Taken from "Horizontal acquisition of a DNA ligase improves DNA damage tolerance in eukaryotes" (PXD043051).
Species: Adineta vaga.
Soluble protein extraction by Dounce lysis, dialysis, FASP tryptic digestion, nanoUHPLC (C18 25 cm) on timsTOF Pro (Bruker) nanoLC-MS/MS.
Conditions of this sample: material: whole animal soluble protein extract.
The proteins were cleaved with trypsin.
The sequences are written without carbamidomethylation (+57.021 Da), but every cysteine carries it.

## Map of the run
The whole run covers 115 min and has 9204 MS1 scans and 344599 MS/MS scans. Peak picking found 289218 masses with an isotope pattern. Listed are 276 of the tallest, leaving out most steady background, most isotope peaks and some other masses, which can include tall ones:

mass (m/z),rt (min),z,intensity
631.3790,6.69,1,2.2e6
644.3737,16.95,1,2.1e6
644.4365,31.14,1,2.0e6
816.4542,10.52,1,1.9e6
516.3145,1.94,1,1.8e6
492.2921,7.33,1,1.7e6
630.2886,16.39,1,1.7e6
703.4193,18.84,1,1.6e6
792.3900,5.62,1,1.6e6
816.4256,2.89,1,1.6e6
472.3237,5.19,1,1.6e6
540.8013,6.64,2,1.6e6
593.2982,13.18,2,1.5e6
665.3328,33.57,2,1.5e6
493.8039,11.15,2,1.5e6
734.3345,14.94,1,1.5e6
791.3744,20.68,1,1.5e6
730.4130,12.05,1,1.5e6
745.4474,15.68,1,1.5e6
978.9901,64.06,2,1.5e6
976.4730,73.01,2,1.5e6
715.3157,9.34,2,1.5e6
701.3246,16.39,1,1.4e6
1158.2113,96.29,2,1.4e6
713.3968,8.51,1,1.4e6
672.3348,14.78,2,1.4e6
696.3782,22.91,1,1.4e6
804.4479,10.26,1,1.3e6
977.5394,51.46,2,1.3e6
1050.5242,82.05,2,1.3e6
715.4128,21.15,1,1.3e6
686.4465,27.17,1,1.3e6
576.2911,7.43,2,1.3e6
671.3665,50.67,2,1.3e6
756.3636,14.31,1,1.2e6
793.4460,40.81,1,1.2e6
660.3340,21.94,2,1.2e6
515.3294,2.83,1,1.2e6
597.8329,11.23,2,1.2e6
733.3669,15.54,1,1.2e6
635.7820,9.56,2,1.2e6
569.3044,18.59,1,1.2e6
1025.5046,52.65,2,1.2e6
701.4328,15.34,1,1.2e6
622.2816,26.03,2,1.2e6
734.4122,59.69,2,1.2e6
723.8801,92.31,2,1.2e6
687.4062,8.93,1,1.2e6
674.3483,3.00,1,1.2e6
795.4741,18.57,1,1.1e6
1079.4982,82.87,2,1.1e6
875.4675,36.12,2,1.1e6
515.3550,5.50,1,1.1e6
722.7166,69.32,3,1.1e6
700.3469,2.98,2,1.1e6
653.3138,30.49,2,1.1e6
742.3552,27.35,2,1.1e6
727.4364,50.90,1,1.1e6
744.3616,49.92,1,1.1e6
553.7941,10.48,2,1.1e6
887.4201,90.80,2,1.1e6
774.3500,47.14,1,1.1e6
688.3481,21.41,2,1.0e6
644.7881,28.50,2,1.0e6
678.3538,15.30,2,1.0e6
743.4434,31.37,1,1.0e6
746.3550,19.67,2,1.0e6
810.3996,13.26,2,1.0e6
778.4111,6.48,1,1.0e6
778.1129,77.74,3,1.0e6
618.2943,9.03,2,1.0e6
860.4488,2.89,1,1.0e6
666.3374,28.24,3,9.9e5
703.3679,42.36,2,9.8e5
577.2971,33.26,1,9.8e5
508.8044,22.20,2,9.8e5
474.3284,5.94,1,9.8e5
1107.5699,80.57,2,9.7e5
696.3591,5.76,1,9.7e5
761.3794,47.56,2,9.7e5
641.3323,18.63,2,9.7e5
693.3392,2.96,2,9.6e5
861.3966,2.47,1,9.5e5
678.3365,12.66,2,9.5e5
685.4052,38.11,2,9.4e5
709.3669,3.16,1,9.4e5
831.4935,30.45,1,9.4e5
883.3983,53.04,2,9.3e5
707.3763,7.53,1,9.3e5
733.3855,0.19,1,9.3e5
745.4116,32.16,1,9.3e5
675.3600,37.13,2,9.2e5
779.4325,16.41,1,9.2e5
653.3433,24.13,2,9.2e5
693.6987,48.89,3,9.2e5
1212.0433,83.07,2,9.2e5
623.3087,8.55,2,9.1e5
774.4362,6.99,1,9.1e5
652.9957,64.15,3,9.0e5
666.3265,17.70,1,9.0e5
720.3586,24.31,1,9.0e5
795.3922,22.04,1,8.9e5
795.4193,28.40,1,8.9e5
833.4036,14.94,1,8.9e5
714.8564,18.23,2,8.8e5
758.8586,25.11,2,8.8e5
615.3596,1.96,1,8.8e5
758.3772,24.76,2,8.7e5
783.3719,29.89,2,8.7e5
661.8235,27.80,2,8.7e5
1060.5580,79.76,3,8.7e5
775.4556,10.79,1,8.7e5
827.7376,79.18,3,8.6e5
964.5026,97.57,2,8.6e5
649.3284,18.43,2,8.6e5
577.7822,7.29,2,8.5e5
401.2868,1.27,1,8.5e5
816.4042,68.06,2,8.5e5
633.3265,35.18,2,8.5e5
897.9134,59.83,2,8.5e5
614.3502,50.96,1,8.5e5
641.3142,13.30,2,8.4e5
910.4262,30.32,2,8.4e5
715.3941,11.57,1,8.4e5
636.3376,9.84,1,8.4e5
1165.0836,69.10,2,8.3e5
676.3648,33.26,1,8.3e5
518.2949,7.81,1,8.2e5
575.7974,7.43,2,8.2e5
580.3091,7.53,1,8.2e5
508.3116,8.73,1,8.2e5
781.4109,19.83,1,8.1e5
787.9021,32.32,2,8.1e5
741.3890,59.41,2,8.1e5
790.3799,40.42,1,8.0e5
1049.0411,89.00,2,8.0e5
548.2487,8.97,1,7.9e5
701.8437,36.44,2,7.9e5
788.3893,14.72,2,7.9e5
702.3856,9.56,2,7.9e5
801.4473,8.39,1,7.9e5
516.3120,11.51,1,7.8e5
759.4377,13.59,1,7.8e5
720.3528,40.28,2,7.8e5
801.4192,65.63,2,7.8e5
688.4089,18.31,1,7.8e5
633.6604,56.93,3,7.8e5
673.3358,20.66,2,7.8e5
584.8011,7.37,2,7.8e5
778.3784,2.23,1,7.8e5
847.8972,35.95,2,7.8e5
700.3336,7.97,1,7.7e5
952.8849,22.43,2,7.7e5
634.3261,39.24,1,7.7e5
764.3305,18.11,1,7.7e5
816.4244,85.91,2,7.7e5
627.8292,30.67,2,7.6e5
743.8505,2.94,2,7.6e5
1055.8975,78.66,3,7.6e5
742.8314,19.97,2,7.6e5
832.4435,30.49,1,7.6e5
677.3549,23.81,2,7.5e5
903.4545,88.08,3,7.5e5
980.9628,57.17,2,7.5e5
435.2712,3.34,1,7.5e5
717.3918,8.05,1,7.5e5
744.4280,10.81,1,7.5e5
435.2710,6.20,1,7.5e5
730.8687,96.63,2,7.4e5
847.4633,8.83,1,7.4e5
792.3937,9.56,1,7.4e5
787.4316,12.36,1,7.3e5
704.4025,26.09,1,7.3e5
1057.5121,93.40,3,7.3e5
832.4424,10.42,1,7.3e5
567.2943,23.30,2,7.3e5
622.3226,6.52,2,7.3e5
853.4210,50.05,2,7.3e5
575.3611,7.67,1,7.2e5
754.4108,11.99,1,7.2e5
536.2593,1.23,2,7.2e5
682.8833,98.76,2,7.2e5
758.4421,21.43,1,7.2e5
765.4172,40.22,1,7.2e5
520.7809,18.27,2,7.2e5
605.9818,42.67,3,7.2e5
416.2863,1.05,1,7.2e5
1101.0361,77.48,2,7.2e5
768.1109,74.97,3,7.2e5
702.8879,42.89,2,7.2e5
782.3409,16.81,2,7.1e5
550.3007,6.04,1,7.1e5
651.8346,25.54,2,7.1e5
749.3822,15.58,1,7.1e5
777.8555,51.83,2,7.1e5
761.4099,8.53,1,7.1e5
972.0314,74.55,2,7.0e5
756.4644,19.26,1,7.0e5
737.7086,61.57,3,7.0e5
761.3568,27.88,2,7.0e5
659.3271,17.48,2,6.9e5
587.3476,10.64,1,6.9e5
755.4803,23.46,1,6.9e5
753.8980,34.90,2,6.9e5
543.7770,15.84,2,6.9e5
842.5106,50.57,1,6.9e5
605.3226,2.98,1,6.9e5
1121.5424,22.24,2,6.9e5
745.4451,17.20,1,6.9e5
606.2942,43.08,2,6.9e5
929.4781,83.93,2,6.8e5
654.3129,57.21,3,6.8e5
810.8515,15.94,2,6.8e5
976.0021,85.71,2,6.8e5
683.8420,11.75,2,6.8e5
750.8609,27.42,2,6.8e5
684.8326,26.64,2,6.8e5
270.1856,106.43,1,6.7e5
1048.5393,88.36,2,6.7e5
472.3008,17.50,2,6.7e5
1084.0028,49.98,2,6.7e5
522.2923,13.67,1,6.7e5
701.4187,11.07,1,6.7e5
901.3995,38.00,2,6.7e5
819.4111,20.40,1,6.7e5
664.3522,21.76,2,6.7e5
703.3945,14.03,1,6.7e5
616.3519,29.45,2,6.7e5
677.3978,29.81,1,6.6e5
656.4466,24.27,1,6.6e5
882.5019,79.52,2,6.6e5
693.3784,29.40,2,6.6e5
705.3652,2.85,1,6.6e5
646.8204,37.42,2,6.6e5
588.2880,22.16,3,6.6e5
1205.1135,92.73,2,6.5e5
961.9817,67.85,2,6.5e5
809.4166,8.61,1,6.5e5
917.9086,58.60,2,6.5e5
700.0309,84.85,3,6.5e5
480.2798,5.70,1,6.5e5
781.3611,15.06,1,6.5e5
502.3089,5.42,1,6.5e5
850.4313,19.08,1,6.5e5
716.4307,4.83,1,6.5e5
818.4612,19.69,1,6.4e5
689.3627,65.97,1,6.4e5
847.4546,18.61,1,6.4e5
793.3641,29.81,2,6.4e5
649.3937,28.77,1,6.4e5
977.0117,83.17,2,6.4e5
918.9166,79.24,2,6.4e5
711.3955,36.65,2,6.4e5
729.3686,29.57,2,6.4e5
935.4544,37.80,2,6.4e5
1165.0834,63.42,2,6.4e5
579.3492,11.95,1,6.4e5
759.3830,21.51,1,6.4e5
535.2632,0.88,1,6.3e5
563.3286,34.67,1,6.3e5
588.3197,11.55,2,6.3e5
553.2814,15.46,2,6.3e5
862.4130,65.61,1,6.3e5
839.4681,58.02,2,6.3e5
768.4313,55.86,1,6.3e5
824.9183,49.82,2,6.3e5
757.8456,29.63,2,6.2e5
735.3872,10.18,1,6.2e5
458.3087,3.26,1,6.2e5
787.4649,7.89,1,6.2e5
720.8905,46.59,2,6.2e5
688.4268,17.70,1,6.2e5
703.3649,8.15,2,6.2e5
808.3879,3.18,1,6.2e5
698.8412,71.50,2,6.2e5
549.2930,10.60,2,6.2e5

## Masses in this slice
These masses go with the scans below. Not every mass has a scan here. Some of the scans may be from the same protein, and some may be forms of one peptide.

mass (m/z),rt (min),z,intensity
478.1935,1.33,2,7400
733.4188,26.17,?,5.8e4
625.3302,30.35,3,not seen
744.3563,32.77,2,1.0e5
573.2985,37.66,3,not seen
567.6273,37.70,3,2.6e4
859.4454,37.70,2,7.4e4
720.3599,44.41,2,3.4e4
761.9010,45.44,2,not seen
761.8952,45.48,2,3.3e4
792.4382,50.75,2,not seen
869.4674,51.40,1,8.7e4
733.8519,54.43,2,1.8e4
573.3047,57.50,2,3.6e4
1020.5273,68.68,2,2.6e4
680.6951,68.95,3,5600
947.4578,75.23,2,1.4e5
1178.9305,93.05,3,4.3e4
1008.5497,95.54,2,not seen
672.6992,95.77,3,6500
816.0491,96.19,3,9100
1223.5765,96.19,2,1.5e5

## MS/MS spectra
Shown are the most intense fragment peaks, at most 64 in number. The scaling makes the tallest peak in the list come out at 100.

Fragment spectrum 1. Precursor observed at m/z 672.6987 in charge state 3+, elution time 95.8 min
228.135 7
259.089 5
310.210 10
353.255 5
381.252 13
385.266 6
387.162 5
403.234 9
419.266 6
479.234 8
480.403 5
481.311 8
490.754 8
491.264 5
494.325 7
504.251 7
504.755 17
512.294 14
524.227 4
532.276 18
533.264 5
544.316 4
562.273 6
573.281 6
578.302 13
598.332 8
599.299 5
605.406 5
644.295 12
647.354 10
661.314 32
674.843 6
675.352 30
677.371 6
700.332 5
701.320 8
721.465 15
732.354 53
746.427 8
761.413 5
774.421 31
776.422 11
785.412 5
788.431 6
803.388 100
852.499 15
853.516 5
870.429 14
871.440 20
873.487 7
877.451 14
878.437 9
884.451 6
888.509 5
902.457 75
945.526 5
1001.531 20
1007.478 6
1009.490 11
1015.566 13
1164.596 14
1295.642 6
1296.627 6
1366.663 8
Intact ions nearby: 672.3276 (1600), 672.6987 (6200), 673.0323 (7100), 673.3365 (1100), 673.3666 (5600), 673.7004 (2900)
Ions assigned: 403.234 y4, 532.276 y5 +E, 661.314 y6 +E, 732.354 y7 +A, 803.388 y8 +A, 902.457 y9 +V, 1001.531 y10 +V, 1164.596 y11 +Y, 1295.642 y12 +M, 1366.663 y13 +A, 228.135 b3 +GAV, 721.465 b8, 852.499 b9 +M, 1015.566 b10 +Y, 644.295 y6-17, 884.451 y9-18, 674.843 y13-18(2+), 381.252 AVLP internal, 479.234 LAMY internal, 512.294 PVLAM internal, 675.352 PVLAMY internal
Candidate peptides:
1. GAVLPVLAMYVVAAEEQGAK, probability 99%
Protein: methylmalonyl-CoA mutase (EDS130_LOCUS31879, A0A815FGZ2, Adineta ricciae)

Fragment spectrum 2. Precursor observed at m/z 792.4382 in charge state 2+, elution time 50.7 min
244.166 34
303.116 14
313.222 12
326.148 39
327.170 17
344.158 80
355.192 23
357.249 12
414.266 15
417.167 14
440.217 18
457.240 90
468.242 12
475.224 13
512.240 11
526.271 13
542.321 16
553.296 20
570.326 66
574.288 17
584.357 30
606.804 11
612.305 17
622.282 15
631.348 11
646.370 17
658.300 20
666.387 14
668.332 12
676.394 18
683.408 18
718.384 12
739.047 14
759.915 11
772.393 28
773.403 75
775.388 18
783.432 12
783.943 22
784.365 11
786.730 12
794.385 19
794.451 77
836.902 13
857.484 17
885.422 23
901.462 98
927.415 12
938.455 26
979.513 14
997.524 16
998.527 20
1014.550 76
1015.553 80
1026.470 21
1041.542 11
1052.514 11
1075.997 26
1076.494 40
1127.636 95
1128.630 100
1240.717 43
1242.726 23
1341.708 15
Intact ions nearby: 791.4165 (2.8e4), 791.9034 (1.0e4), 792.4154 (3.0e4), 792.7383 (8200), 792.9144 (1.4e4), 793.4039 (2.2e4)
Ions assigned: 244.166 y2 +PK, 357.249 y3 +I, 414.266 y4 +G, 773.403 y7 +EET, 901.462 y8 +Q, 1014.550 y9 +L, 1127.636 y10 +I, 1240.717 y11 +I, 344.158 b3 +NTQ, 457.240 b4 +I, 570.326 b5 +I, 683.408 b6 +L, 997.524 y9-17, 326.148 b3-18, 440.217 b4-17, 553.296 b5-17, 666.387 b6-17, 794.451 b7-17, 1052.514 b9-17, 783.432 p-18(2+), 1015.553 y9 iso1, 1128.630 y10 iso1
Candidate peptides:
1. NTQIILQEETGIPK, probability 99%
Protein: methylmalonyl-CoA mutase (EDS130_LOCUS31879, A0A815FGZ2, Adineta ricciae)

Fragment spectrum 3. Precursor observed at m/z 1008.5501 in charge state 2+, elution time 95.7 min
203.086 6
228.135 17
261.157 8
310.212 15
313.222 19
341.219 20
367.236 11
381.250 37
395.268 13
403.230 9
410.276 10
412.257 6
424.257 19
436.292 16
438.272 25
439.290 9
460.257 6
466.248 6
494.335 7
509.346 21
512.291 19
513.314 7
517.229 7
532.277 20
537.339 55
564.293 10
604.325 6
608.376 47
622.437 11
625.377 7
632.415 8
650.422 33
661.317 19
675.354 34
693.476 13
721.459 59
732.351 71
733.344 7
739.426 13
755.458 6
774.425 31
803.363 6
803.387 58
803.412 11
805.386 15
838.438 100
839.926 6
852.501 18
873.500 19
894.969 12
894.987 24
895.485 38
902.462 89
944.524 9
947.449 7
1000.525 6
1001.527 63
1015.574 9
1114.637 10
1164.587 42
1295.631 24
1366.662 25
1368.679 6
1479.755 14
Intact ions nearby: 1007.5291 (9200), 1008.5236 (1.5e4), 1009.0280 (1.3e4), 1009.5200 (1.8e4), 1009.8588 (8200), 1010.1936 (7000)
Same neutral mass as scan 1, at another charge and at about the same time. Recurring here: that scan's y6, y7, y8, y9, y10, y11, y12 and y13.
Ions assigned: 403.230 y4, 532.277 y5 +E, 661.317 y6 +E, 732.351 y7 +A, 803.387 y8 +A, 902.462 y9 +V, 1001.527 y10 +V, 1164.587 y11 +Y, 1295.631 y12 +M, 1366.662 y13 +A, 1479.755 y14 +L, 838.438 y16(2+) +PV, 894.987 y17(2+) +L, 944.524 y18(2+) +V, 228.135 b3 +GAV, 341.219 b4 +L, 438.272 b5 +P, 537.339 b6 +V, 650.422 b7 +L, 721.459 b8 +A, 852.501 b9 +M, 1015.574 b10 +Y, 1114.637 b11 +V, 632.415 b7-18, 313.222 a4, 410.276 a5, 509.346 a6, 203.086 AM internal, 310.212 VLP internal, 381.250 AVLP internal, 512.291 PVLAM internal, 675.354 PVLAMY internal, 895.485 y17(2+) iso1
Candidate peptides:
1. GAVLPVLAMYVVAAEEQGAK, probability 99%
Protein: methylmalonyl-CoA mutase (EDS130_LOCUS31879, A0A815FGZ2, Adineta ricciae)

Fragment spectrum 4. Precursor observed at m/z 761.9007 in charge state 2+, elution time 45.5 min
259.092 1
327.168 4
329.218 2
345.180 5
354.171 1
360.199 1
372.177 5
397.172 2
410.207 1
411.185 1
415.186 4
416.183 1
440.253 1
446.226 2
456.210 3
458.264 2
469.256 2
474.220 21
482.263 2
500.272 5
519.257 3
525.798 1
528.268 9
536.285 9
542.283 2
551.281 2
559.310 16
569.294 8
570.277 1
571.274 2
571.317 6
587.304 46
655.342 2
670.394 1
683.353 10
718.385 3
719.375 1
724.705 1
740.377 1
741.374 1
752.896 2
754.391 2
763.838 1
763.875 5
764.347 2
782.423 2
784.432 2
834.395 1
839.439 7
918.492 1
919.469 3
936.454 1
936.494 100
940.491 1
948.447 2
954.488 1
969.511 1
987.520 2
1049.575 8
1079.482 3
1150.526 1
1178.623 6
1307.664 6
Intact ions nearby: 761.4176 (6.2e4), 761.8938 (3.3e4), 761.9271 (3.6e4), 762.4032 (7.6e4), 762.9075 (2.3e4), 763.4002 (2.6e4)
Ions assigned: 536.285 y4, 683.353 y5 +F, 782.423 y6 +V, 839.439 y7 +G, 936.494 y8 +P, 1049.575 y9 +I, 1178.623 y10 +E, 1307.664 y11 +E, 718.385 y12(2+) +K, 345.180 b3 +SKE, 474.220 b4 +E, 587.304 b5 +I, 741.374 b7 +PG, 987.520 b9 +VF, 519.257 y4-17, 918.492 y8-18, 919.469 y8-17, 327.168 b3-18, 456.210 b4-18, 569.294 b5-18, 570.277 b5-17, 969.511 b9-18, 446.226 a4, 559.310 a5, 752.896 p-18(2+), 259.092 EE internal, 372.177 EEI internal, 500.272 KEEI internal
Candidate peptides:
1. SKEEIPGVFPYTR, probability 99%
Protein: methylmalonyl-CoA mutase (EDS130_LOCUS31879, A0A815FGZ2, Adineta ricciae)

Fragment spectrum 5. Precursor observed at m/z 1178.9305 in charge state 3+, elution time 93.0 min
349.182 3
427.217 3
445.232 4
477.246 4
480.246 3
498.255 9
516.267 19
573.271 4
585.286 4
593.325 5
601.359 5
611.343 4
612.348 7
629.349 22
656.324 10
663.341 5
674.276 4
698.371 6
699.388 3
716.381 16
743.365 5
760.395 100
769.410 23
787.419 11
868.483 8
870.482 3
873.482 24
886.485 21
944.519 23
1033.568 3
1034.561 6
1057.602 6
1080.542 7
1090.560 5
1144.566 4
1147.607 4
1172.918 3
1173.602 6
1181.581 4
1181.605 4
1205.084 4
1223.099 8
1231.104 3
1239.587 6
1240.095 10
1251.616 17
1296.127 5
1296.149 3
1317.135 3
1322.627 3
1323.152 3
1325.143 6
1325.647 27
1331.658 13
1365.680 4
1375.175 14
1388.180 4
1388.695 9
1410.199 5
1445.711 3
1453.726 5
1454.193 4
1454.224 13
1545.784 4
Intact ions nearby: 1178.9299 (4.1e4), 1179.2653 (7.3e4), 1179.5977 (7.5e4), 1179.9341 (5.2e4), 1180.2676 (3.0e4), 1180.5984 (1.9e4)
Ions assigned: nothing assigned
Candidate peptides: unassigned

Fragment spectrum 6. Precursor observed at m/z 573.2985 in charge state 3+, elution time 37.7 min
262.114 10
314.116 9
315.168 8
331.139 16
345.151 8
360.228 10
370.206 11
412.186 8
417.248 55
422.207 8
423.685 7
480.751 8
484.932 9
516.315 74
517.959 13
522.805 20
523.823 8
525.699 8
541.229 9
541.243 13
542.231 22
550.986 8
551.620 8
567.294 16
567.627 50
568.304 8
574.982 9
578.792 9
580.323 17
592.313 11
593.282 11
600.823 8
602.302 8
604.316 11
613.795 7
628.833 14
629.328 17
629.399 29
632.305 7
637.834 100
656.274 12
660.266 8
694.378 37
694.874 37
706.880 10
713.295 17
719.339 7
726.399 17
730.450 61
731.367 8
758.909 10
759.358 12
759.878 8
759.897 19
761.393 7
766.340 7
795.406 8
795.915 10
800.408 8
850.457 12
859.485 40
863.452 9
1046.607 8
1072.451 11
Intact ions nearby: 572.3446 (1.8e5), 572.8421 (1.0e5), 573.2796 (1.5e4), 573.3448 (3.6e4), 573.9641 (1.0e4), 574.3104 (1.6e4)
Ions assigned: 360.228 y3 +VNK, 417.248 y4 +G, 516.315 y5 +V, 629.399 y6 +I, 730.450 y7 +T, 859.485 y8 +E, 522.805 y10(2+) +GK, 580.323 y11(2+) +D, 637.834 y12(2+) +D, 694.378 y13(2+) +I, 759.897 y14(2+) +M, 795.406 y15(2+) +A, 331.139 b3 +QAM, 628.833 y12-18(2+), 629.328 y12-17(2+), 314.116 b3-17, 541.243 b5-18, 542.231 b5-17, 656.274 b6-18, 713.295 b7-18, 1072.451 b10-17, 593.282 b11-17(2+), 567.294 p-18(3+), 567.627 p-17(3+), 315.168 GKE internal, 694.874 y13(2+) iso1
Candidate peptides:
1. QAMIDDGKETIVGVNK, probability 99%
Protein: methylmalonyl-CoA mutase (EDS130_LOCUS31879, A0A815FGZ2, Adineta ricciae)

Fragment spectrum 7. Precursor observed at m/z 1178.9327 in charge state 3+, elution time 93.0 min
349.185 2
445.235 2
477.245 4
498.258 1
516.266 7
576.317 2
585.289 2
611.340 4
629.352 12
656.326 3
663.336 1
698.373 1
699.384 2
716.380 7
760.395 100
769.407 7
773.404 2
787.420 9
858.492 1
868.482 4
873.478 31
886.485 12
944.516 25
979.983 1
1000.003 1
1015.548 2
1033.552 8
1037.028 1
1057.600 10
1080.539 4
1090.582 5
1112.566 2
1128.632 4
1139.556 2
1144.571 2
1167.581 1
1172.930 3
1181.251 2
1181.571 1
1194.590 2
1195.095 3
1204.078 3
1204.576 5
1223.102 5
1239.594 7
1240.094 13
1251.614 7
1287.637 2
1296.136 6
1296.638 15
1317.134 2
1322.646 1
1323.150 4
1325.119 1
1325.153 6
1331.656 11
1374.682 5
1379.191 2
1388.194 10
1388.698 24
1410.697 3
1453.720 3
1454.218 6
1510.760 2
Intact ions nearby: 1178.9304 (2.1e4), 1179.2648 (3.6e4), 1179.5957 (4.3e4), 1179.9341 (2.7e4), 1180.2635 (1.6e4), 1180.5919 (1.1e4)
Ions assigned: nothing assigned
Candidate peptides: unknown

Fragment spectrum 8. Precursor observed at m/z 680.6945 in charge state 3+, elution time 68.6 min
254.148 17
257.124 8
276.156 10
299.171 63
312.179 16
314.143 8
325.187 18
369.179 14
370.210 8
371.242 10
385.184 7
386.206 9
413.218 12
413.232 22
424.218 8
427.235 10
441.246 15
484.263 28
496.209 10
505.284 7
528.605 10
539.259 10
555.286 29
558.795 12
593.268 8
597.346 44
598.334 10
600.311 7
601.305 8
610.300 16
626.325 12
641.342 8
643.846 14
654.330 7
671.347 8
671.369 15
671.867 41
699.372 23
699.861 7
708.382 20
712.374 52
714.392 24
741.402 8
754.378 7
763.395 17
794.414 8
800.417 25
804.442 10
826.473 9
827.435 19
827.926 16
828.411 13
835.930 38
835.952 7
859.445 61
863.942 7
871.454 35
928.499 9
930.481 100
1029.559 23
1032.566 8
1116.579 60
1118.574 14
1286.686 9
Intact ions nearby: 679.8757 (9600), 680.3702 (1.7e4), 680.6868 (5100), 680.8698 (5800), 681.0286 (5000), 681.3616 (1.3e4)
Ions assigned: 312.179 y2 +HR, 484.263 y4 +AT, 597.346 y5 +L, 712.374 y6 +D, 859.445 y7 +F, 930.481 y8 +A, 1029.559 y9 +V, 1116.579 y10 +S, 558.795 y10(2+), 1286.686 y12 +GL, 643.846 y12(2+), 800.417 y15(2+) +GQQ, 835.930 y16(2+) +A, 871.454 y17(2+) +A, 299.171 b3 +ANL, 370.210 b4 +A, 441.246 b5 +A, 626.325 b7 +GQ, 754.378 b8 +Q, 763.395 y14-17(2+), 424.218 b5-17, 598.334 a7, 257.124 QQ internal, 385.184 AGQQ internal, 386.206 QGLS internal
Candidate peptides:
1. ANLAAGQQGLSVAFDLATHR, probability 99%
Protein: a variant or close relative of methylmalonyl-CoA mutase (EDS130_LOCUS31879, A0A815FGZ2, Adineta ricciae)

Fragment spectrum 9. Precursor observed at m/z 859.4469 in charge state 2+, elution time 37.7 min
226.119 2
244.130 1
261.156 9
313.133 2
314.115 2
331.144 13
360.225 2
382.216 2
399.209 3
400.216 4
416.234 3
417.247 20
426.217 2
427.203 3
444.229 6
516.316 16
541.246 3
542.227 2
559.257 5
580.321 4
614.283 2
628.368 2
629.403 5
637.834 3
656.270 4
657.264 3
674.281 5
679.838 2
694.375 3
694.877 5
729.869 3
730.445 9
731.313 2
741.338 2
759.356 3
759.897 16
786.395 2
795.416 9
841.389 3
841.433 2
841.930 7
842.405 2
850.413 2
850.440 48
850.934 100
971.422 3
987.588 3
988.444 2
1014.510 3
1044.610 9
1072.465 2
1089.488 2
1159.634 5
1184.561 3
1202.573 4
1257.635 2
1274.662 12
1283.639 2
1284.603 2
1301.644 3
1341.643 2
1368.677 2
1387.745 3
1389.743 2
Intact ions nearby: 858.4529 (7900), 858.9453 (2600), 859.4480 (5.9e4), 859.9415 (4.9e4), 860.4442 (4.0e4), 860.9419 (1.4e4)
Same neutral mass as scan 6, at another charge and at about the same time. The peaks in common include scan 6's y5, y6, y7, y11(2+), y12(2+), y13(2+), y14(2+) and y15(2+).
Ions assigned: 261.156 y2 +NK, 360.225 y3 +V, 417.247 y4 +G, 516.316 y5 +V, 629.403 y6 +I, 730.445 y7 +T, 987.588 y9 +KE, 1044.610 y10 +G, 1159.634 y11 +D, 580.321 y11(2+), 1274.662 y12 +D, 637.834 y12(2+), 1387.745 y13 +I, 694.375 y13(2+), 759.897 y14(2+) +M, 795.416 y15(2+) +A, 331.144 b3 +QAM, 444.229 b4 +I, 559.257 b5 +D, 674.281 b6 +D, 731.313 b7 +G, 988.444 b9 +KE, 1089.488 b10 +T, 1202.573 b11 +I, 1301.644 b12 +V, 679.838 b13(2+) +G, 786.395 b15(2+) +VN, 244.130 y2-17, 400.216 y4-17, 1257.635 y12-17, 313.133 b3-18, 314.115 b3-17, 426.217 b4-18, 427.203 b4-17, 541.246 b5-18, 542.227 b5-17, 656.270 b6-18, 657.264 b6-17, 841.389 b8-18, 971.422 b9-17, 1072.465 b10-17, 1184.561 b11-18, 1283.639 b12-18, 1284.603 b12-17, 1341.643 b13-17, 416.234 a4, 850.440 p-18(2+), 850.934 p-17(2+), 694.877 y13(2+) iso1
Candidate peptides:
1. QAMIDDGKETIVGVNK, probability 99%
Protein: methylmalonyl-CoA mutase (EDS130_LOCUS31879, A0A815FGZ2, Adineta ricciae)

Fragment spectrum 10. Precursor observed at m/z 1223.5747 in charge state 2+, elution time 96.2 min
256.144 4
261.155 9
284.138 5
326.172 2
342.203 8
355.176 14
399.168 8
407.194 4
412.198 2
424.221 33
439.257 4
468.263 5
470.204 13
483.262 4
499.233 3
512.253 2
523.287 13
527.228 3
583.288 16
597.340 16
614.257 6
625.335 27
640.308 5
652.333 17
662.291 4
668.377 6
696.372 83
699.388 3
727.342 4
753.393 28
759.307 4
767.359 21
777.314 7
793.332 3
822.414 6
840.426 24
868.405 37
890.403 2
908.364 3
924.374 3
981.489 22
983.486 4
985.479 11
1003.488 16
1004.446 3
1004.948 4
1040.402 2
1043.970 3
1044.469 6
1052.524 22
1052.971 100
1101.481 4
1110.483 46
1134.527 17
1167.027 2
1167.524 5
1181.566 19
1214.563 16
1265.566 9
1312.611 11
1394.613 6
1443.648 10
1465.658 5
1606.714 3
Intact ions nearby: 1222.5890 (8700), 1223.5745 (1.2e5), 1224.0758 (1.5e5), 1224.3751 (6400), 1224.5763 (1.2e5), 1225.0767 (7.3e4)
Ions assigned: 261.155 y2 +NK, 424.221 y3 +Y, 523.287 y4 +V, 652.333 y5 +E, 767.359 y6 +D, 868.405 y7 +T, 981.489 y8 +L, 1052.524 y9 +A, 1181.566 y10 +E, 1312.611 y11 +M, 1443.648 y12 +M, 1606.714 y13 +Y, 1004.446 y17(2+), 1052.971 y18(2+) +P, 1110.483 y19(2+) +D, 1167.027 y20(2+) +I, 342.203 b3 +IID, 439.257 b4 +P, 625.335 b5 +W, 696.372 b6 +A, 753.393 b7 +G, 840.426 b8 +S, 1003.488 b9 +Y, 1134.527 b10 +M, 1265.566 b11 +M, 1394.613 b12 +E, 1465.658 b13 +A, 407.194 y3-17, 1043.970 y18-18(2+), 1101.481 y19-18(2+), 822.414 b8-18, 985.479 b9-18, 597.340 a5, 668.377 a6, 1214.563 p-18(2+), 256.144 PW-28 internal, 284.138 PW internal, 326.172 IDP internal, 355.176 PWA internal, 399.168 DPW internal, 412.198 PWAG internal, 470.204 DPWA internal, 499.233 PWAGS internal, 512.253 IDPW internal, 662.291 PWAGSY internal, 1004.948 y17(2+) iso1, 1044.469 y18-18(2+) iso1, 1167.524 y20(2+) iso1
Candidate peptides:
1. IIDPWAGSYMMEALTDEVYNK, probability 99%
Protein: methylmalonyl-CoA mutase (EDS130_LOCUS31879, A0A815FGZ2, Adineta ricciae)

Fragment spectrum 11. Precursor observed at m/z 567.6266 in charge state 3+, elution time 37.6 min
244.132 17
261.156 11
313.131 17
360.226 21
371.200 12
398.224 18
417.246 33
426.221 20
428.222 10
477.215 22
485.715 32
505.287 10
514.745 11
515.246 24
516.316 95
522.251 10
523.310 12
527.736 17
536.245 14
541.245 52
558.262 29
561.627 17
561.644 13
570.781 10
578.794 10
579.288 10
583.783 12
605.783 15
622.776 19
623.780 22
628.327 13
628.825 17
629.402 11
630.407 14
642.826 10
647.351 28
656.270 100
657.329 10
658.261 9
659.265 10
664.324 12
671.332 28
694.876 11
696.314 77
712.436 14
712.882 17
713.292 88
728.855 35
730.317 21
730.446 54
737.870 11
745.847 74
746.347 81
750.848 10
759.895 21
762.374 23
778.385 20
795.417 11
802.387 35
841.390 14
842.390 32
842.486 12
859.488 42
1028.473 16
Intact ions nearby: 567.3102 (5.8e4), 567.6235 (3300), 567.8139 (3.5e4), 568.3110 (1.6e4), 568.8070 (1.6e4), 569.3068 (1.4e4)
Relative to scan 6, this peptide measures about 17.02 Da lighter. Shared peaks include that scan's y3, y4, y5, y6, y7, y8, y14(2+) and y15(2+).
Ions assigned: 261.156 y2 +NK, 360.226 y3 +V, 417.246 y4 +G, 516.316 y5 +V, 629.402 y6 +I, 730.446 y7 +T, 859.488 y8 +E, 759.895 y14(2+), 795.417 y15(2+) +A, 671.332 b13(2+), 244.132 y2-17, 712.436 y7-18, 628.825 y12-18(2+), 477.215 b9-18(2+), 527.736 b10-18(2+), 561.627 p-18(3+)
Candidate peptides:
1. [Gln->pyro-Glu]-QAMIDDGKETIVGVNK, probability 99%
Protein: methylmalonyl-CoA mutase (EDS130_LOCUS31879, A0A815FGZ2, Adineta ricciae)

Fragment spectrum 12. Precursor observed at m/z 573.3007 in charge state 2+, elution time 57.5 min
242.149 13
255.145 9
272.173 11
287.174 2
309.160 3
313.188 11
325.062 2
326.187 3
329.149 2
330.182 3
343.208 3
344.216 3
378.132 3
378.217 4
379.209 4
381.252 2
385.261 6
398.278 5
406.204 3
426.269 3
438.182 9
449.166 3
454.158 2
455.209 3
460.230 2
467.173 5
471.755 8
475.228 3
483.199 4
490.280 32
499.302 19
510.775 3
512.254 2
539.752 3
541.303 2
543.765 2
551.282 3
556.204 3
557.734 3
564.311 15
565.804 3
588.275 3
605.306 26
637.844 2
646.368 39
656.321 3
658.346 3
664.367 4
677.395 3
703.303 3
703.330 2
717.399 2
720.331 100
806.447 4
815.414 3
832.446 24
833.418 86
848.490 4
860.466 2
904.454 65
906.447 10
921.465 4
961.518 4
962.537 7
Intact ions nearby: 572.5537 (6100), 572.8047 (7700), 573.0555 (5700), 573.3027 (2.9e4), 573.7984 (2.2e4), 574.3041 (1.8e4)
Ions assigned: 272.173 y2 +PR, 343.208 y3 +A, 490.280 y4 +F, 605.306 y5 +D, 720.331 y6 +D, 833.418 y7 +I, 904.454 y8 +A, 242.149 b3 +AGL, 313.188 b4 +A, 426.269 b5 +I, 541.303 b6 +D, 656.321 b7 +D, 255.145 y2-17, 326.187 y3-17, 588.275 y5-17, 703.303 y6-17, 815.414 y7-18, 398.278 a5, 378.132 DDF internal, 449.166 DDFA internal
Candidate peptides:
1. AGLAIDDFAPR, probability 99%
Protein: methylmalonyl-CoA mutase (EDS130_LOCUS31879, A0A815FGZ2, Adineta ricciae)

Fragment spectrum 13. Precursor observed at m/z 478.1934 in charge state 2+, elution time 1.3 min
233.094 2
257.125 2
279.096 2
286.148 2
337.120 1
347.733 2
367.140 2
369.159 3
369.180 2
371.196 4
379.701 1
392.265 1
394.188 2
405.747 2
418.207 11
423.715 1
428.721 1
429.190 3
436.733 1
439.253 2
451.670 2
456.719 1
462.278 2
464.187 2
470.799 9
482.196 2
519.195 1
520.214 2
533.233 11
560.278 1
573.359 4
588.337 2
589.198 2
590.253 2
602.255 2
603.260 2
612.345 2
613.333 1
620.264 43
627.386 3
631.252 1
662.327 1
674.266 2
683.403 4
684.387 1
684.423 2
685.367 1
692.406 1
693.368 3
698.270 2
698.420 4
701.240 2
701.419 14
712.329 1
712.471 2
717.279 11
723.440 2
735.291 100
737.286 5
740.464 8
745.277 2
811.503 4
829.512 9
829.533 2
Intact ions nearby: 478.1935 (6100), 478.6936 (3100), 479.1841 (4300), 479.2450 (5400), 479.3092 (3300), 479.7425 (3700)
Ions assigned: 418.207 y3 +NER, 533.233 y4 +D, 620.264 y5 +S, 735.291 y6 +D, 286.148 y2-18, 602.255 y5-18, 717.279 y6-18, 279.096 YD internal
Candidate peptides:
1. GYDSDNER, probability 98%
Protein: methylmalonyl-CoA mutase (EDS130_LOCUS31879, A0A815FGZ2, Adineta ricciae)

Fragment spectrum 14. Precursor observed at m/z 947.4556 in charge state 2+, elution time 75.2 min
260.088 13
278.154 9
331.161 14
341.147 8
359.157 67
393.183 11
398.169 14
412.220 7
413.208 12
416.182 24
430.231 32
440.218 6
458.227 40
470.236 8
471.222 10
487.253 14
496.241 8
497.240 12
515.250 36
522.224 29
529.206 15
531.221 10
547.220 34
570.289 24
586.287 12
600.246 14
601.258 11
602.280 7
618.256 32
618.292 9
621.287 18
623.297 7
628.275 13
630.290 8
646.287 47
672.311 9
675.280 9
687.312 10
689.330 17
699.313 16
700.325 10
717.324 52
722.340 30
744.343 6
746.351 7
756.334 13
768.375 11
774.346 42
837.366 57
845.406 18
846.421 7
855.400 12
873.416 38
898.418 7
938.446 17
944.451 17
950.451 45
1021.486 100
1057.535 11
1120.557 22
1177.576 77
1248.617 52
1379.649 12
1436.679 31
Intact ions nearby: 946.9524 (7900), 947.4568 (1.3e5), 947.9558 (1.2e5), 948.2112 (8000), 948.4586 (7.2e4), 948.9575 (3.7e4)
Ions assigned: 278.154 y2 +MK, 393.183 y3 +D, 522.224 y4 +E, 621.287 y5 +V, 722.340 y6 +T, 837.366 y7 +D, 950.451 y8 +I, 1021.486 y9 +A, 1120.557 y10 +V, 1177.576 y11 +G, 1248.617 y12 +A, 1379.649 y13 +M, 1436.679 y14 +G, 768.375 y15(2+) +V, 359.157 b4, 458.227 b5 +V, 515.250 b6 +G, 646.287 b7 +M, 717.324 b8 +A, 774.346 b9 +G, 873.416 b10 +V, 944.451 b11 +A, 1057.535 b12 +I, 341.147 b4-18, 440.218 b5-18, 497.240 b6-18, 628.275 b7-18, 699.313 b8-18, 756.334 b9-18, 855.400 b10-18, 331.161 a4, 430.231 a5, 487.253 a6, 618.292 a7, 689.330 a8, 746.351 a9, 938.446 p-18(2+), 260.088 SGD internal
Candidate peptides:
1. VSGDVGMAGVAIDTVEDMK, probability 98%
Protein: methylmalonyl-CoA mutase (EDS130_LOCUS31879, A0A815FGZ2, Adineta ricciae)

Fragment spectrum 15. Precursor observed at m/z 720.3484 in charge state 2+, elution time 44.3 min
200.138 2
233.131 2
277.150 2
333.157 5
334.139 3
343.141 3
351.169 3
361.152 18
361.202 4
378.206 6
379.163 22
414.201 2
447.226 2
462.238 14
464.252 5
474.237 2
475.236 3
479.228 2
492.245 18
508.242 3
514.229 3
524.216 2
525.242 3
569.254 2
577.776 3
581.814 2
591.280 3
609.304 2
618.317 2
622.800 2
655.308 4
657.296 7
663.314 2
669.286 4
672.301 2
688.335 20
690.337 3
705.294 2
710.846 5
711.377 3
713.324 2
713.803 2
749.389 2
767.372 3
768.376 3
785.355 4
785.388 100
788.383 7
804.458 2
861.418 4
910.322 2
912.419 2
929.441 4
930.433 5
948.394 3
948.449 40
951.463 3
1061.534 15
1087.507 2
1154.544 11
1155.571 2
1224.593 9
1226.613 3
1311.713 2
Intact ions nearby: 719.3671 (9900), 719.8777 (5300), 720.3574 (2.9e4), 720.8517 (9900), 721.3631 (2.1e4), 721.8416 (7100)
Ions assigned: 462.238 y4, 591.280 y5 +E, 688.335 y6 +P, 785.388 y7 +P, 948.449 y8 +Y, 1061.534 y9 +I, 1224.593 y10 +Y, 379.163 b3 +NTY, 492.245 b4 +I, 655.308 b5 +Y, 767.372 y7-18, 930.433 y8-18, 361.152 b3-18, 474.237 b4-18, 351.169 a3, 464.252 a4, 378.206 TYI internal, 508.242 PPEPS internal
Candidate peptides:
1. NTYIYPPEPSMK, probability 99%
Protein: methylmalonyl-CoA mutase (EDS130_LOCUS31879, A0A815FGZ2, Adineta ricciae)

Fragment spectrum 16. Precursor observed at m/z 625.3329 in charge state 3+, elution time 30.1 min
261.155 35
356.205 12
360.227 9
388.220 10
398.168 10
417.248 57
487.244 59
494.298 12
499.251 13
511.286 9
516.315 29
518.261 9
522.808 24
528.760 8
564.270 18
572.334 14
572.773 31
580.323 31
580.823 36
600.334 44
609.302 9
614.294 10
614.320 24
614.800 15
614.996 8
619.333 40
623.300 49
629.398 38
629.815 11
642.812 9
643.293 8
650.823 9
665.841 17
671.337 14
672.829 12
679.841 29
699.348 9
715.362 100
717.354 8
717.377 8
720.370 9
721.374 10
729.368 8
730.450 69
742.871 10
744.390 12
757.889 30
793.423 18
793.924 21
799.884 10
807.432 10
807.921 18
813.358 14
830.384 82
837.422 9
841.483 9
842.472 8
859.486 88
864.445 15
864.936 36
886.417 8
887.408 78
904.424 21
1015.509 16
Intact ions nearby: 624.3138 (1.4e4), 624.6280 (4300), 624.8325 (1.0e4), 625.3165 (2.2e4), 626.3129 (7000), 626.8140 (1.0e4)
Compared with scan 9, the neutral mass is about 156.10 Da heavier. Shared peaks include scan 9's y2, y3, y4, y5, y6, y7 and y11(2+). Moved by the same mass: that scan's b3 to 487.244 (b4 here), b4 to 600.334 (b5 here), b5 to 715.362 (b6 here), b6 to 830.384 (b7 here), b7 to 887.408 (b8 here).
Ions assigned: 261.155 y2 +NK, 360.227 y3 +V, 417.248 y4 +G, 516.315 y5 +V, 629.398 y6 +I, 730.450 y7 +T, 859.486 y8 +E, 494.298 y9(2+) +K, 522.808 y10(2+) +G, 580.323 y11(2+) +D, 356.205 b3 +RQA, 487.244 b4 +M, 600.334 b5 +I, 715.362 b6 +D, 830.384 b7 +D, 887.408 b8 +G, 1015.509 b9 +K, 572.773 b10(2+) +E, 623.300 b11(2+) +T, 679.841 b12(2+) +I, 729.368 b13(2+) +V, 757.889 b14(2+) +G, 807.432 b15(2+) +V, 864.445 b16(2+) +N, 841.483 y8-18, 842.472 y8-17, 813.358 b7-17, 499.251 b9-18(2+), 564.270 b10-17(2+), 614.294 b11-18(2+), 671.337 b12-17(2+), 720.370 b13-18(2+), 572.334 a5, 619.333 p-18(3+), 580.823 y11(2+) iso1
Candidate peptides:
1. RQAMIDDGKETIVGVNK, probability 99%
Protein: methylmalonyl-CoA mutase (EDS130_LOCUS31879, A0A815FGZ2, Adineta ricciae)

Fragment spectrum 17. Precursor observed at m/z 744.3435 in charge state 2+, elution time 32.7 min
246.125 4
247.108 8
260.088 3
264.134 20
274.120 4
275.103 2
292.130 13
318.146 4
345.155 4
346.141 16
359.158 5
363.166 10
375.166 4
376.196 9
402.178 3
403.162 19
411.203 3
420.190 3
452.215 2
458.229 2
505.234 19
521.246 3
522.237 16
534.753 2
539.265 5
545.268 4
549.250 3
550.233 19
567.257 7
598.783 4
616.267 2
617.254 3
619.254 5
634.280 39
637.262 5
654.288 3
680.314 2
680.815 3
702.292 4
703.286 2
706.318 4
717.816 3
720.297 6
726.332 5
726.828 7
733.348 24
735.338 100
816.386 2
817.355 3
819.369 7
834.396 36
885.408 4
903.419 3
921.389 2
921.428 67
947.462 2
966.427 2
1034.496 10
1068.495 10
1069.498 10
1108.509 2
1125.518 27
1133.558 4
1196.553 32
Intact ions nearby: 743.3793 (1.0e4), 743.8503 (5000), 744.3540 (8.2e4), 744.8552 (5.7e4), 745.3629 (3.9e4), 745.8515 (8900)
Ions assigned: 376.196 y3 +SNR, 505.234 y4 +E, 634.280 y5 +E, 733.348 y6 +V, 834.396 y7 +T, 921.428 y8 +S, 1068.495 y9 +F, 534.753 y9(2+), 1125.518 y10 +G, 1196.553 y11 +A, 598.783 y11(2+), 680.314 y12(2+) +Y, 292.130 b2 +QY, 363.166 b3 +A, 420.190 b4 +G, 567.257 b5 +F, 654.288 b6 +S, 616.267 y5-18, 617.254 y5-17, 816.386 y7-18, 903.419 y8-18, 452.215 y8-18(2+), 274.120 b2-18, 275.103 b2-17, 345.155 b3-18, 346.141 b3-17, 402.178 b4-18, 403.162 b4-17, 549.250 b5-18, 550.233 b5-17, 637.262 b6-17, 966.427 b9-17, 264.134 a2, 539.265 a5, 735.338 p-18(2+), 680.815 y12(2+) iso1, 1069.498 y9 iso1
Candidate peptides:
1. QYAGFSTVEESNR, probability 99%
Protein: methylmalonyl-CoA mutase (EDS130_LOCUS31879, A0A815FGZ2, Adineta ricciae)

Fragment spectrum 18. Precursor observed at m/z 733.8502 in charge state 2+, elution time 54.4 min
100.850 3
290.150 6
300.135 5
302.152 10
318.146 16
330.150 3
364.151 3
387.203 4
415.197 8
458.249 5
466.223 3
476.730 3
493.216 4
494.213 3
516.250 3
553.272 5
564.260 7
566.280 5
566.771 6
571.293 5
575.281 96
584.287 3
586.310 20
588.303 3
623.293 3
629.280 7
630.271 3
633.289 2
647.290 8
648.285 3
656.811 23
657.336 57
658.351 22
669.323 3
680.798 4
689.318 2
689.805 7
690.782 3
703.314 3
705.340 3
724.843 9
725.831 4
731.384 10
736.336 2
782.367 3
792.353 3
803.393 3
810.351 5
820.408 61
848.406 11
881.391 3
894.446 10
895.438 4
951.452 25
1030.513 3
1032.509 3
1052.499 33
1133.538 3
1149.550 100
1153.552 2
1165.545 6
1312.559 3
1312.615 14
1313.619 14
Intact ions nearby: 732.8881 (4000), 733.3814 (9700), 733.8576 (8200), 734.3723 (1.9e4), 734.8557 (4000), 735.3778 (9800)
Ions assigned: 302.152 y2 +PW, 458.249 y3 +R, 586.310 y4 +Q, 820.408 y6 +YA, 951.452 y7 +M, 1052.499 y8 +T, 1149.550 y9 +P, 575.281 y9(2+), 1312.615 y10 +Y, 656.811 y10(2+), 705.340 y11(2+) +P, 318.146 b3 +GPY, 415.197 b4 +P, 516.250 b5 +T, 647.290 b6 +M, 810.351 b7 +Y, 881.391 b8 +A, 1165.545 b10 +QR, 803.393 y6-17, 566.280 y9-18(2+), 566.771 y9-17(2+), 300.135 b3-18, 629.280 b6-18, 623.293 b11-17(2+), 290.150 a3, 387.203 a4, 724.843 p-18(2+), 330.150 PTM internal, 1313.619 y10 iso1
Candidate peptides:
1. GPYPTMYAQRPW, probability 99%
Protein: methylmalonyl-CoA mutase (EDS130_LOCUS31879, A0A815FGZ2, Adineta ricciae)

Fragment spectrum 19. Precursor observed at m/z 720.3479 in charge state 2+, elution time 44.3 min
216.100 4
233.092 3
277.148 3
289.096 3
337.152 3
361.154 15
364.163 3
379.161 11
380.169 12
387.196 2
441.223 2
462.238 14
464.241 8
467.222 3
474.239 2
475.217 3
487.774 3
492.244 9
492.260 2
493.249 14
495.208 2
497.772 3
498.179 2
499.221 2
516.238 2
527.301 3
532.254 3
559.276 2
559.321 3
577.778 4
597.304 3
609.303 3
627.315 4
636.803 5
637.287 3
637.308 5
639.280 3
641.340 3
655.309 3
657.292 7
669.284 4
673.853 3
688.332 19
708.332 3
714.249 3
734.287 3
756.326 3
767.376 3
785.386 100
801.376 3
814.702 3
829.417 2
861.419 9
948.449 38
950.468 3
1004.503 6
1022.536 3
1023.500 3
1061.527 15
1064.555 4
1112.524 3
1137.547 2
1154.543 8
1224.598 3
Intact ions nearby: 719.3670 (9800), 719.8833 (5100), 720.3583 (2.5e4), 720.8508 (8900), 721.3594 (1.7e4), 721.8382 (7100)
The same precursor as scan 15 and at about the same time. Recurring here: scan 15's b4, b5, y4, y6, y7, y8, y9 and y10.
Ions assigned: 462.238 y4, 688.332 y6 +PE, 785.386 y7 +P, 948.449 y8 +Y, 1061.527 y9 +I, 1224.598 y10 +Y, 216.100 b2 +NT, 379.161 b3 +Y, 492.244 b4 +I, 655.309 b5 +Y, 767.376 y7-18, 361.154 b3-18, 474.239 b4-18, 475.217 b4-17, 627.315 a5, 639.280 PPEPSM internal
Candidate peptides:
1. NTYIYPPEPSMK, probability 99%
Protein: methylmalonyl-CoA mutase (EDS130_LOCUS31879, A0A815FGZ2, Adineta ricciae)

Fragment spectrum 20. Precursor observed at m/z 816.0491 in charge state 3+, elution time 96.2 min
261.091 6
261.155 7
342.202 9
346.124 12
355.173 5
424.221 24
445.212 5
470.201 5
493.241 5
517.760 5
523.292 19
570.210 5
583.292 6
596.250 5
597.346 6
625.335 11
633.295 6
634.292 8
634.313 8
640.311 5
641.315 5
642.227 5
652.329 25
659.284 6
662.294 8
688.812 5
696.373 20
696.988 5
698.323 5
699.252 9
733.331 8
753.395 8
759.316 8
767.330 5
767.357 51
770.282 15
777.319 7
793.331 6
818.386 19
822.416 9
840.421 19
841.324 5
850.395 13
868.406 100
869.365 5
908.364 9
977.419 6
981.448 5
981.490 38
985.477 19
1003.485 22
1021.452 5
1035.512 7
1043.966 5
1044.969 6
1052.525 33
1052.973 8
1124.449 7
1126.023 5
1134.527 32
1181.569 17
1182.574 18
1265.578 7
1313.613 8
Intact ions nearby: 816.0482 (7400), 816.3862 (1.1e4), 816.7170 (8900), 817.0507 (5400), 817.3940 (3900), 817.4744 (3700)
Same neutral mass as scan 10, in a different charge state and at about the same time. Recurring here: scan 10's y4, y5, y6, y7, y8, y9, y10 and y18(2+).
Ions assigned: 261.155 y2 +NK, 424.221 y3 +Y, 523.292 y4 +V, 652.329 y5 +E, 767.357 y6 +D, 868.406 y7 +T, 981.490 y8 +L, 1052.525 y9 +A, 1181.569 y10 +E, 1052.973 y18(2+), 342.202 b3 +IID, 625.335 b5 +PW, 696.373 b6 +A, 753.395 b7 +G, 840.421 b8 +S, 1003.485 b9 +Y, 1134.527 b10 +M, 1265.578 b11 +M, 634.313 y5-18, 850.395 y7-18, 517.760 y9-18(2+), 1043.966 y18-18(2+), 822.416 b8-18, 985.477 b9-18, 261.091 ME internal, 346.124 TDE internal, 445.212 MEAL internal, 470.201 DPWA internal, 662.294 PWAGSY internal, 1182.574 y10 iso1
Candidate peptides:
1. IIDPWAGSYMMEALTDEVYNK, probability 99%
Protein: methylmalonyl-CoA mutase (EDS130_LOCUS31879, A0A815FGZ2, Adineta ricciae)

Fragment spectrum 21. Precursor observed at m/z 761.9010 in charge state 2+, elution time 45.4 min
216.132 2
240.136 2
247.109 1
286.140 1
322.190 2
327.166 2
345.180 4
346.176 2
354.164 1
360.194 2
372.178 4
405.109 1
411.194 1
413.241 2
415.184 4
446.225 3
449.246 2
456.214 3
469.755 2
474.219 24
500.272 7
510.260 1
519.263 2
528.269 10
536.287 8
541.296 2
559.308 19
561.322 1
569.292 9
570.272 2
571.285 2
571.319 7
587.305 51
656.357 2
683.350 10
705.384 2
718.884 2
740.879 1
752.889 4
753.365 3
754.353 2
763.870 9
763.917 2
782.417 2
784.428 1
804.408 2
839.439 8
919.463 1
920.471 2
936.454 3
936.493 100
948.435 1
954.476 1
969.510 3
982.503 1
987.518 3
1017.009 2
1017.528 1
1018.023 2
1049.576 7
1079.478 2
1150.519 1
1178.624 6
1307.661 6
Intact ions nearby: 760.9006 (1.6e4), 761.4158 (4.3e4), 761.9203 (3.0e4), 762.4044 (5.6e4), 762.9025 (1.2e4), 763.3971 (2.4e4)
Same precursor as scan 4 and at about the same time. Shared peaks include scan 4's y4, y5, y6, y7, y8, y9, y10 and y11.
Ions assigned: 536.287 y4, 683.350 y5 +F, 782.417 y6 +V, 839.439 y7 +G, 936.493 y8 +P, 1049.576 y9 +I, 1178.624 y10 +E, 1307.661 y11 +E, 216.132 b2 +SK, 345.180 b3 +E, 474.219 b4 +E, 587.305 b5 +I, 987.518 b9, 519.263 y4-17, 919.463 y8-17, 327.166 b3-18, 456.214 b4-18, 569.292 b5-18, 570.272 b5-17, 969.510 b9-18, 446.225 a4, 559.308 a5, 752.889 p-18(2+), 354.164 EEI-18 internal, 372.178 EEI internal, 500.272 KEEI internal
Candidate peptides:
1. SKEEIPGVFPYTR, probability 99%
Protein: methylmalonyl-CoA mutase (EDS130_LOCUS31879, A0A815FGZ2, Adineta ricciae)

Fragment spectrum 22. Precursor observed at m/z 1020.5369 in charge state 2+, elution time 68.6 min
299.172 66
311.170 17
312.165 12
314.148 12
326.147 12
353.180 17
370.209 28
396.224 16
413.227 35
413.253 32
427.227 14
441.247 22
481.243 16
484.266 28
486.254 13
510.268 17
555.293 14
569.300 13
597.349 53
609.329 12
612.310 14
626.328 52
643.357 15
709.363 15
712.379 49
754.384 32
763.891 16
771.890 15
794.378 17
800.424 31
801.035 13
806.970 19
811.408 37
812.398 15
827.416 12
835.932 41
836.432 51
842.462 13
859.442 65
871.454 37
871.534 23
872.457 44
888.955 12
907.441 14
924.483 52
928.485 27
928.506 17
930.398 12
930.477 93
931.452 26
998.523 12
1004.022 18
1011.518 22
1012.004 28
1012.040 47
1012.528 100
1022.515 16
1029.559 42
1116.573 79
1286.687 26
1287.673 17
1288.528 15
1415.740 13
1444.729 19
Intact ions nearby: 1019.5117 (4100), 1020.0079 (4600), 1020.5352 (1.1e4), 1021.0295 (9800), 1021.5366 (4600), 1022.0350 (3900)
The same neutral mass as scan 8, in a different charge state and at about the same time. Shared peaks include scan 8's y7, y8, y9, y10, y12, y15(2+), y16(2+) and y17(2+).
Ions assigned: 413.227 y3 +THR, 484.266 y4 +A, 597.349 y5 +L, 712.379 y6 +D, 859.442 y7 +F, 930.477 y8 +A, 1029.559 y9 +V, 1116.573 y10 +S, 1286.687 y12 +GL, 800.424 y15(2+) +GQQ, 835.932 y16(2+) +A, 871.454 y17(2+) +A, 299.172 b3 +ANL, 370.209 b4 +A, 441.247 b5 +A, 626.328 b7 +GQ, 754.384 b8 +Q, 811.408 b9 +G, 924.483 b10 +L, 1011.518 b11 +S, 1012.528 y9-17, 827.416 y16-17(2+), 353.180 b4-17, 481.243 b6-17, 794.378 b9-17, 413.253 a5, 314.148 GQQ internal, 427.227 QQGL internal, 836.432 y16(2+) iso1
Candidate peptides:
1. ANLAAGQQGLSVAFDLATHR, probability 99%
Protein: a variant or close relative of methylmalonyl-CoA mutase (EDS130_LOCUS31879, A0A815FGZ2, Adineta ricciae)

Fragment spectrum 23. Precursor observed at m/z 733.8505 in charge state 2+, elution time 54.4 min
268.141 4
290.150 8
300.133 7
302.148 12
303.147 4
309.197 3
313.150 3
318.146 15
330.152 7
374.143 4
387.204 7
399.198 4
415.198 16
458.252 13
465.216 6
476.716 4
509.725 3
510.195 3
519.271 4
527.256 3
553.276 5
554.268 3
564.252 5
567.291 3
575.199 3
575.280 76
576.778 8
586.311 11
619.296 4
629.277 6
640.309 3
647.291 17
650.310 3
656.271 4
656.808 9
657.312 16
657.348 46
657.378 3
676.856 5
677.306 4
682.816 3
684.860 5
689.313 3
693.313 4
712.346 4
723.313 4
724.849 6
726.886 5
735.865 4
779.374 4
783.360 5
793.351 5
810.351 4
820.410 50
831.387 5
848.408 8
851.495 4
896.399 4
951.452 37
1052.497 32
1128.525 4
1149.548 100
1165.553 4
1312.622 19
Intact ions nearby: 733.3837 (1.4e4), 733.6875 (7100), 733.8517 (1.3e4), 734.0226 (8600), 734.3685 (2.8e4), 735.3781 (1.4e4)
The same precursor as scan 18 and at about the same time. The peaks in common include scan 18's y4, y6, y7, y8, y9, y9(2+), y10 and y10(2+).
Ions assigned: 302.148 y2 +PW, 458.252 y3 +R, 586.311 y4 +Q, 657.348 y5 +A, 820.410 y6 +Y, 951.452 y7 +M, 1052.497 y8 +T, 1149.548 y9 +P, 575.280 y9(2+), 1312.622 y10 +Y, 656.808 y10(2+), 318.146 b3 +GPY, 415.198 b4 +P, 647.291 b6 +TM, 810.351 b7 +Y, 1165.553 b10 +AQR, 300.133 b3-18, 629.277 b6-18, 290.150 a3, 387.204 a4, 619.296 a6, 724.849 p-18(2+), 519.271 YAQR internal, 564.252 PTMYA internal
Candidate peptides:
1. GPYPTMYAQRPW, probability 99%
Protein: methylmalonyl-CoA mutase (EDS130_LOCUS31879, A0A815FGZ2, Adineta ricciae)

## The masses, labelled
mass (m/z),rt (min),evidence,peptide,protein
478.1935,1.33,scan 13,GYDSDNER,methylmalonyl-CoA mutase (A0A815FGZ2)
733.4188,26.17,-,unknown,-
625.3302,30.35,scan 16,RQAMIDDGKETIVGVNK,methylmalonyl-CoA mutase (A0A815FGZ2)
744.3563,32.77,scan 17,QYAGFSTVEESNR,methylmalonyl-CoA mutase (A0A815FGZ2)
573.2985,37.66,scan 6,QAMIDDGKETIVGVNK,methylmalonyl-CoA mutase (A0A815FGZ2)
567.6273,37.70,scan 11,[Gln->pyro-Glu]-QAMIDDGKETIVGVNK,methylmalonyl-CoA mutase (A0A815FGZ2)
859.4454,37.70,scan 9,QAMIDDGKETIVGVNK,methylmalonyl-CoA mutase (A0A815FGZ2)
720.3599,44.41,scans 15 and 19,NTYIYPPEPSMK,methylmalonyl-CoA mutase (A0A815FGZ2)
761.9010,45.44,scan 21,SKEEIPGVFPYTR,methylmalonyl-CoA mutase (A0A815FGZ2)
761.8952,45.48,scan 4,SKEEIPGVFPYTR,methylmalonyl-CoA mutase (A0A815FGZ2)
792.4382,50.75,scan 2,NTQIILQEETGIPK,methylmalonyl-CoA mutase (A0A815FGZ2)
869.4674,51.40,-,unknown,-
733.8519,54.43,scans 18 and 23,GPYPTMYAQRPW,methylmalonyl-CoA mutase (A0A815FGZ2)
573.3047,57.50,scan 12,AGLAIDDFAPR,methylmalonyl-CoA mutase (A0A815FGZ2)
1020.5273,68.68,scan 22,ANLAAGQQGLSVAFDLATHR,a variant or close relative of methylmalonyl-CoA mutase (A0A815FGZ2)
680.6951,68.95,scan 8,ANLAAGQQGLSVAFDLATHR,a variant or close relative of methylmalonyl-CoA mutase (A0A815FGZ2)
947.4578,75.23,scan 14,VSGDVGMAGVAIDTVEDMK,methylmalonyl-CoA mutase (A0A815FGZ2)
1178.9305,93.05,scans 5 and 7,unknown,-
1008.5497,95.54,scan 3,GAVLPVLAMYVVAAEEQGAK,methylmalonyl-CoA mutase (A0A815FGZ2)
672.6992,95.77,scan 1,GAVLPVLAMYVVAAEEQGAK,methylmalonyl-CoA mutase (A0A815FGZ2)
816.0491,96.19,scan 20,IIDPWAGSYMMEALTDEVYNK,methylmalonyl-CoA mutase (A0A815FGZ2)
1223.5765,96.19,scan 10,IIDPWAGSYMMEALTDEVYNK,methylmalonyl-CoA mutase (A0A815FGZ2)

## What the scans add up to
- Scans 1, 2, 3, 4, 6, 8, 9, 10, 11, 12, 13, 14, 15, 16, 17, 18, 19, 20, 21, 22 and 23: 13 peptides of methylmalonyl-CoA mutase (EDS130_LOCUS31879, A0A815FGZ2, Adineta ricciae) or of its close relatives.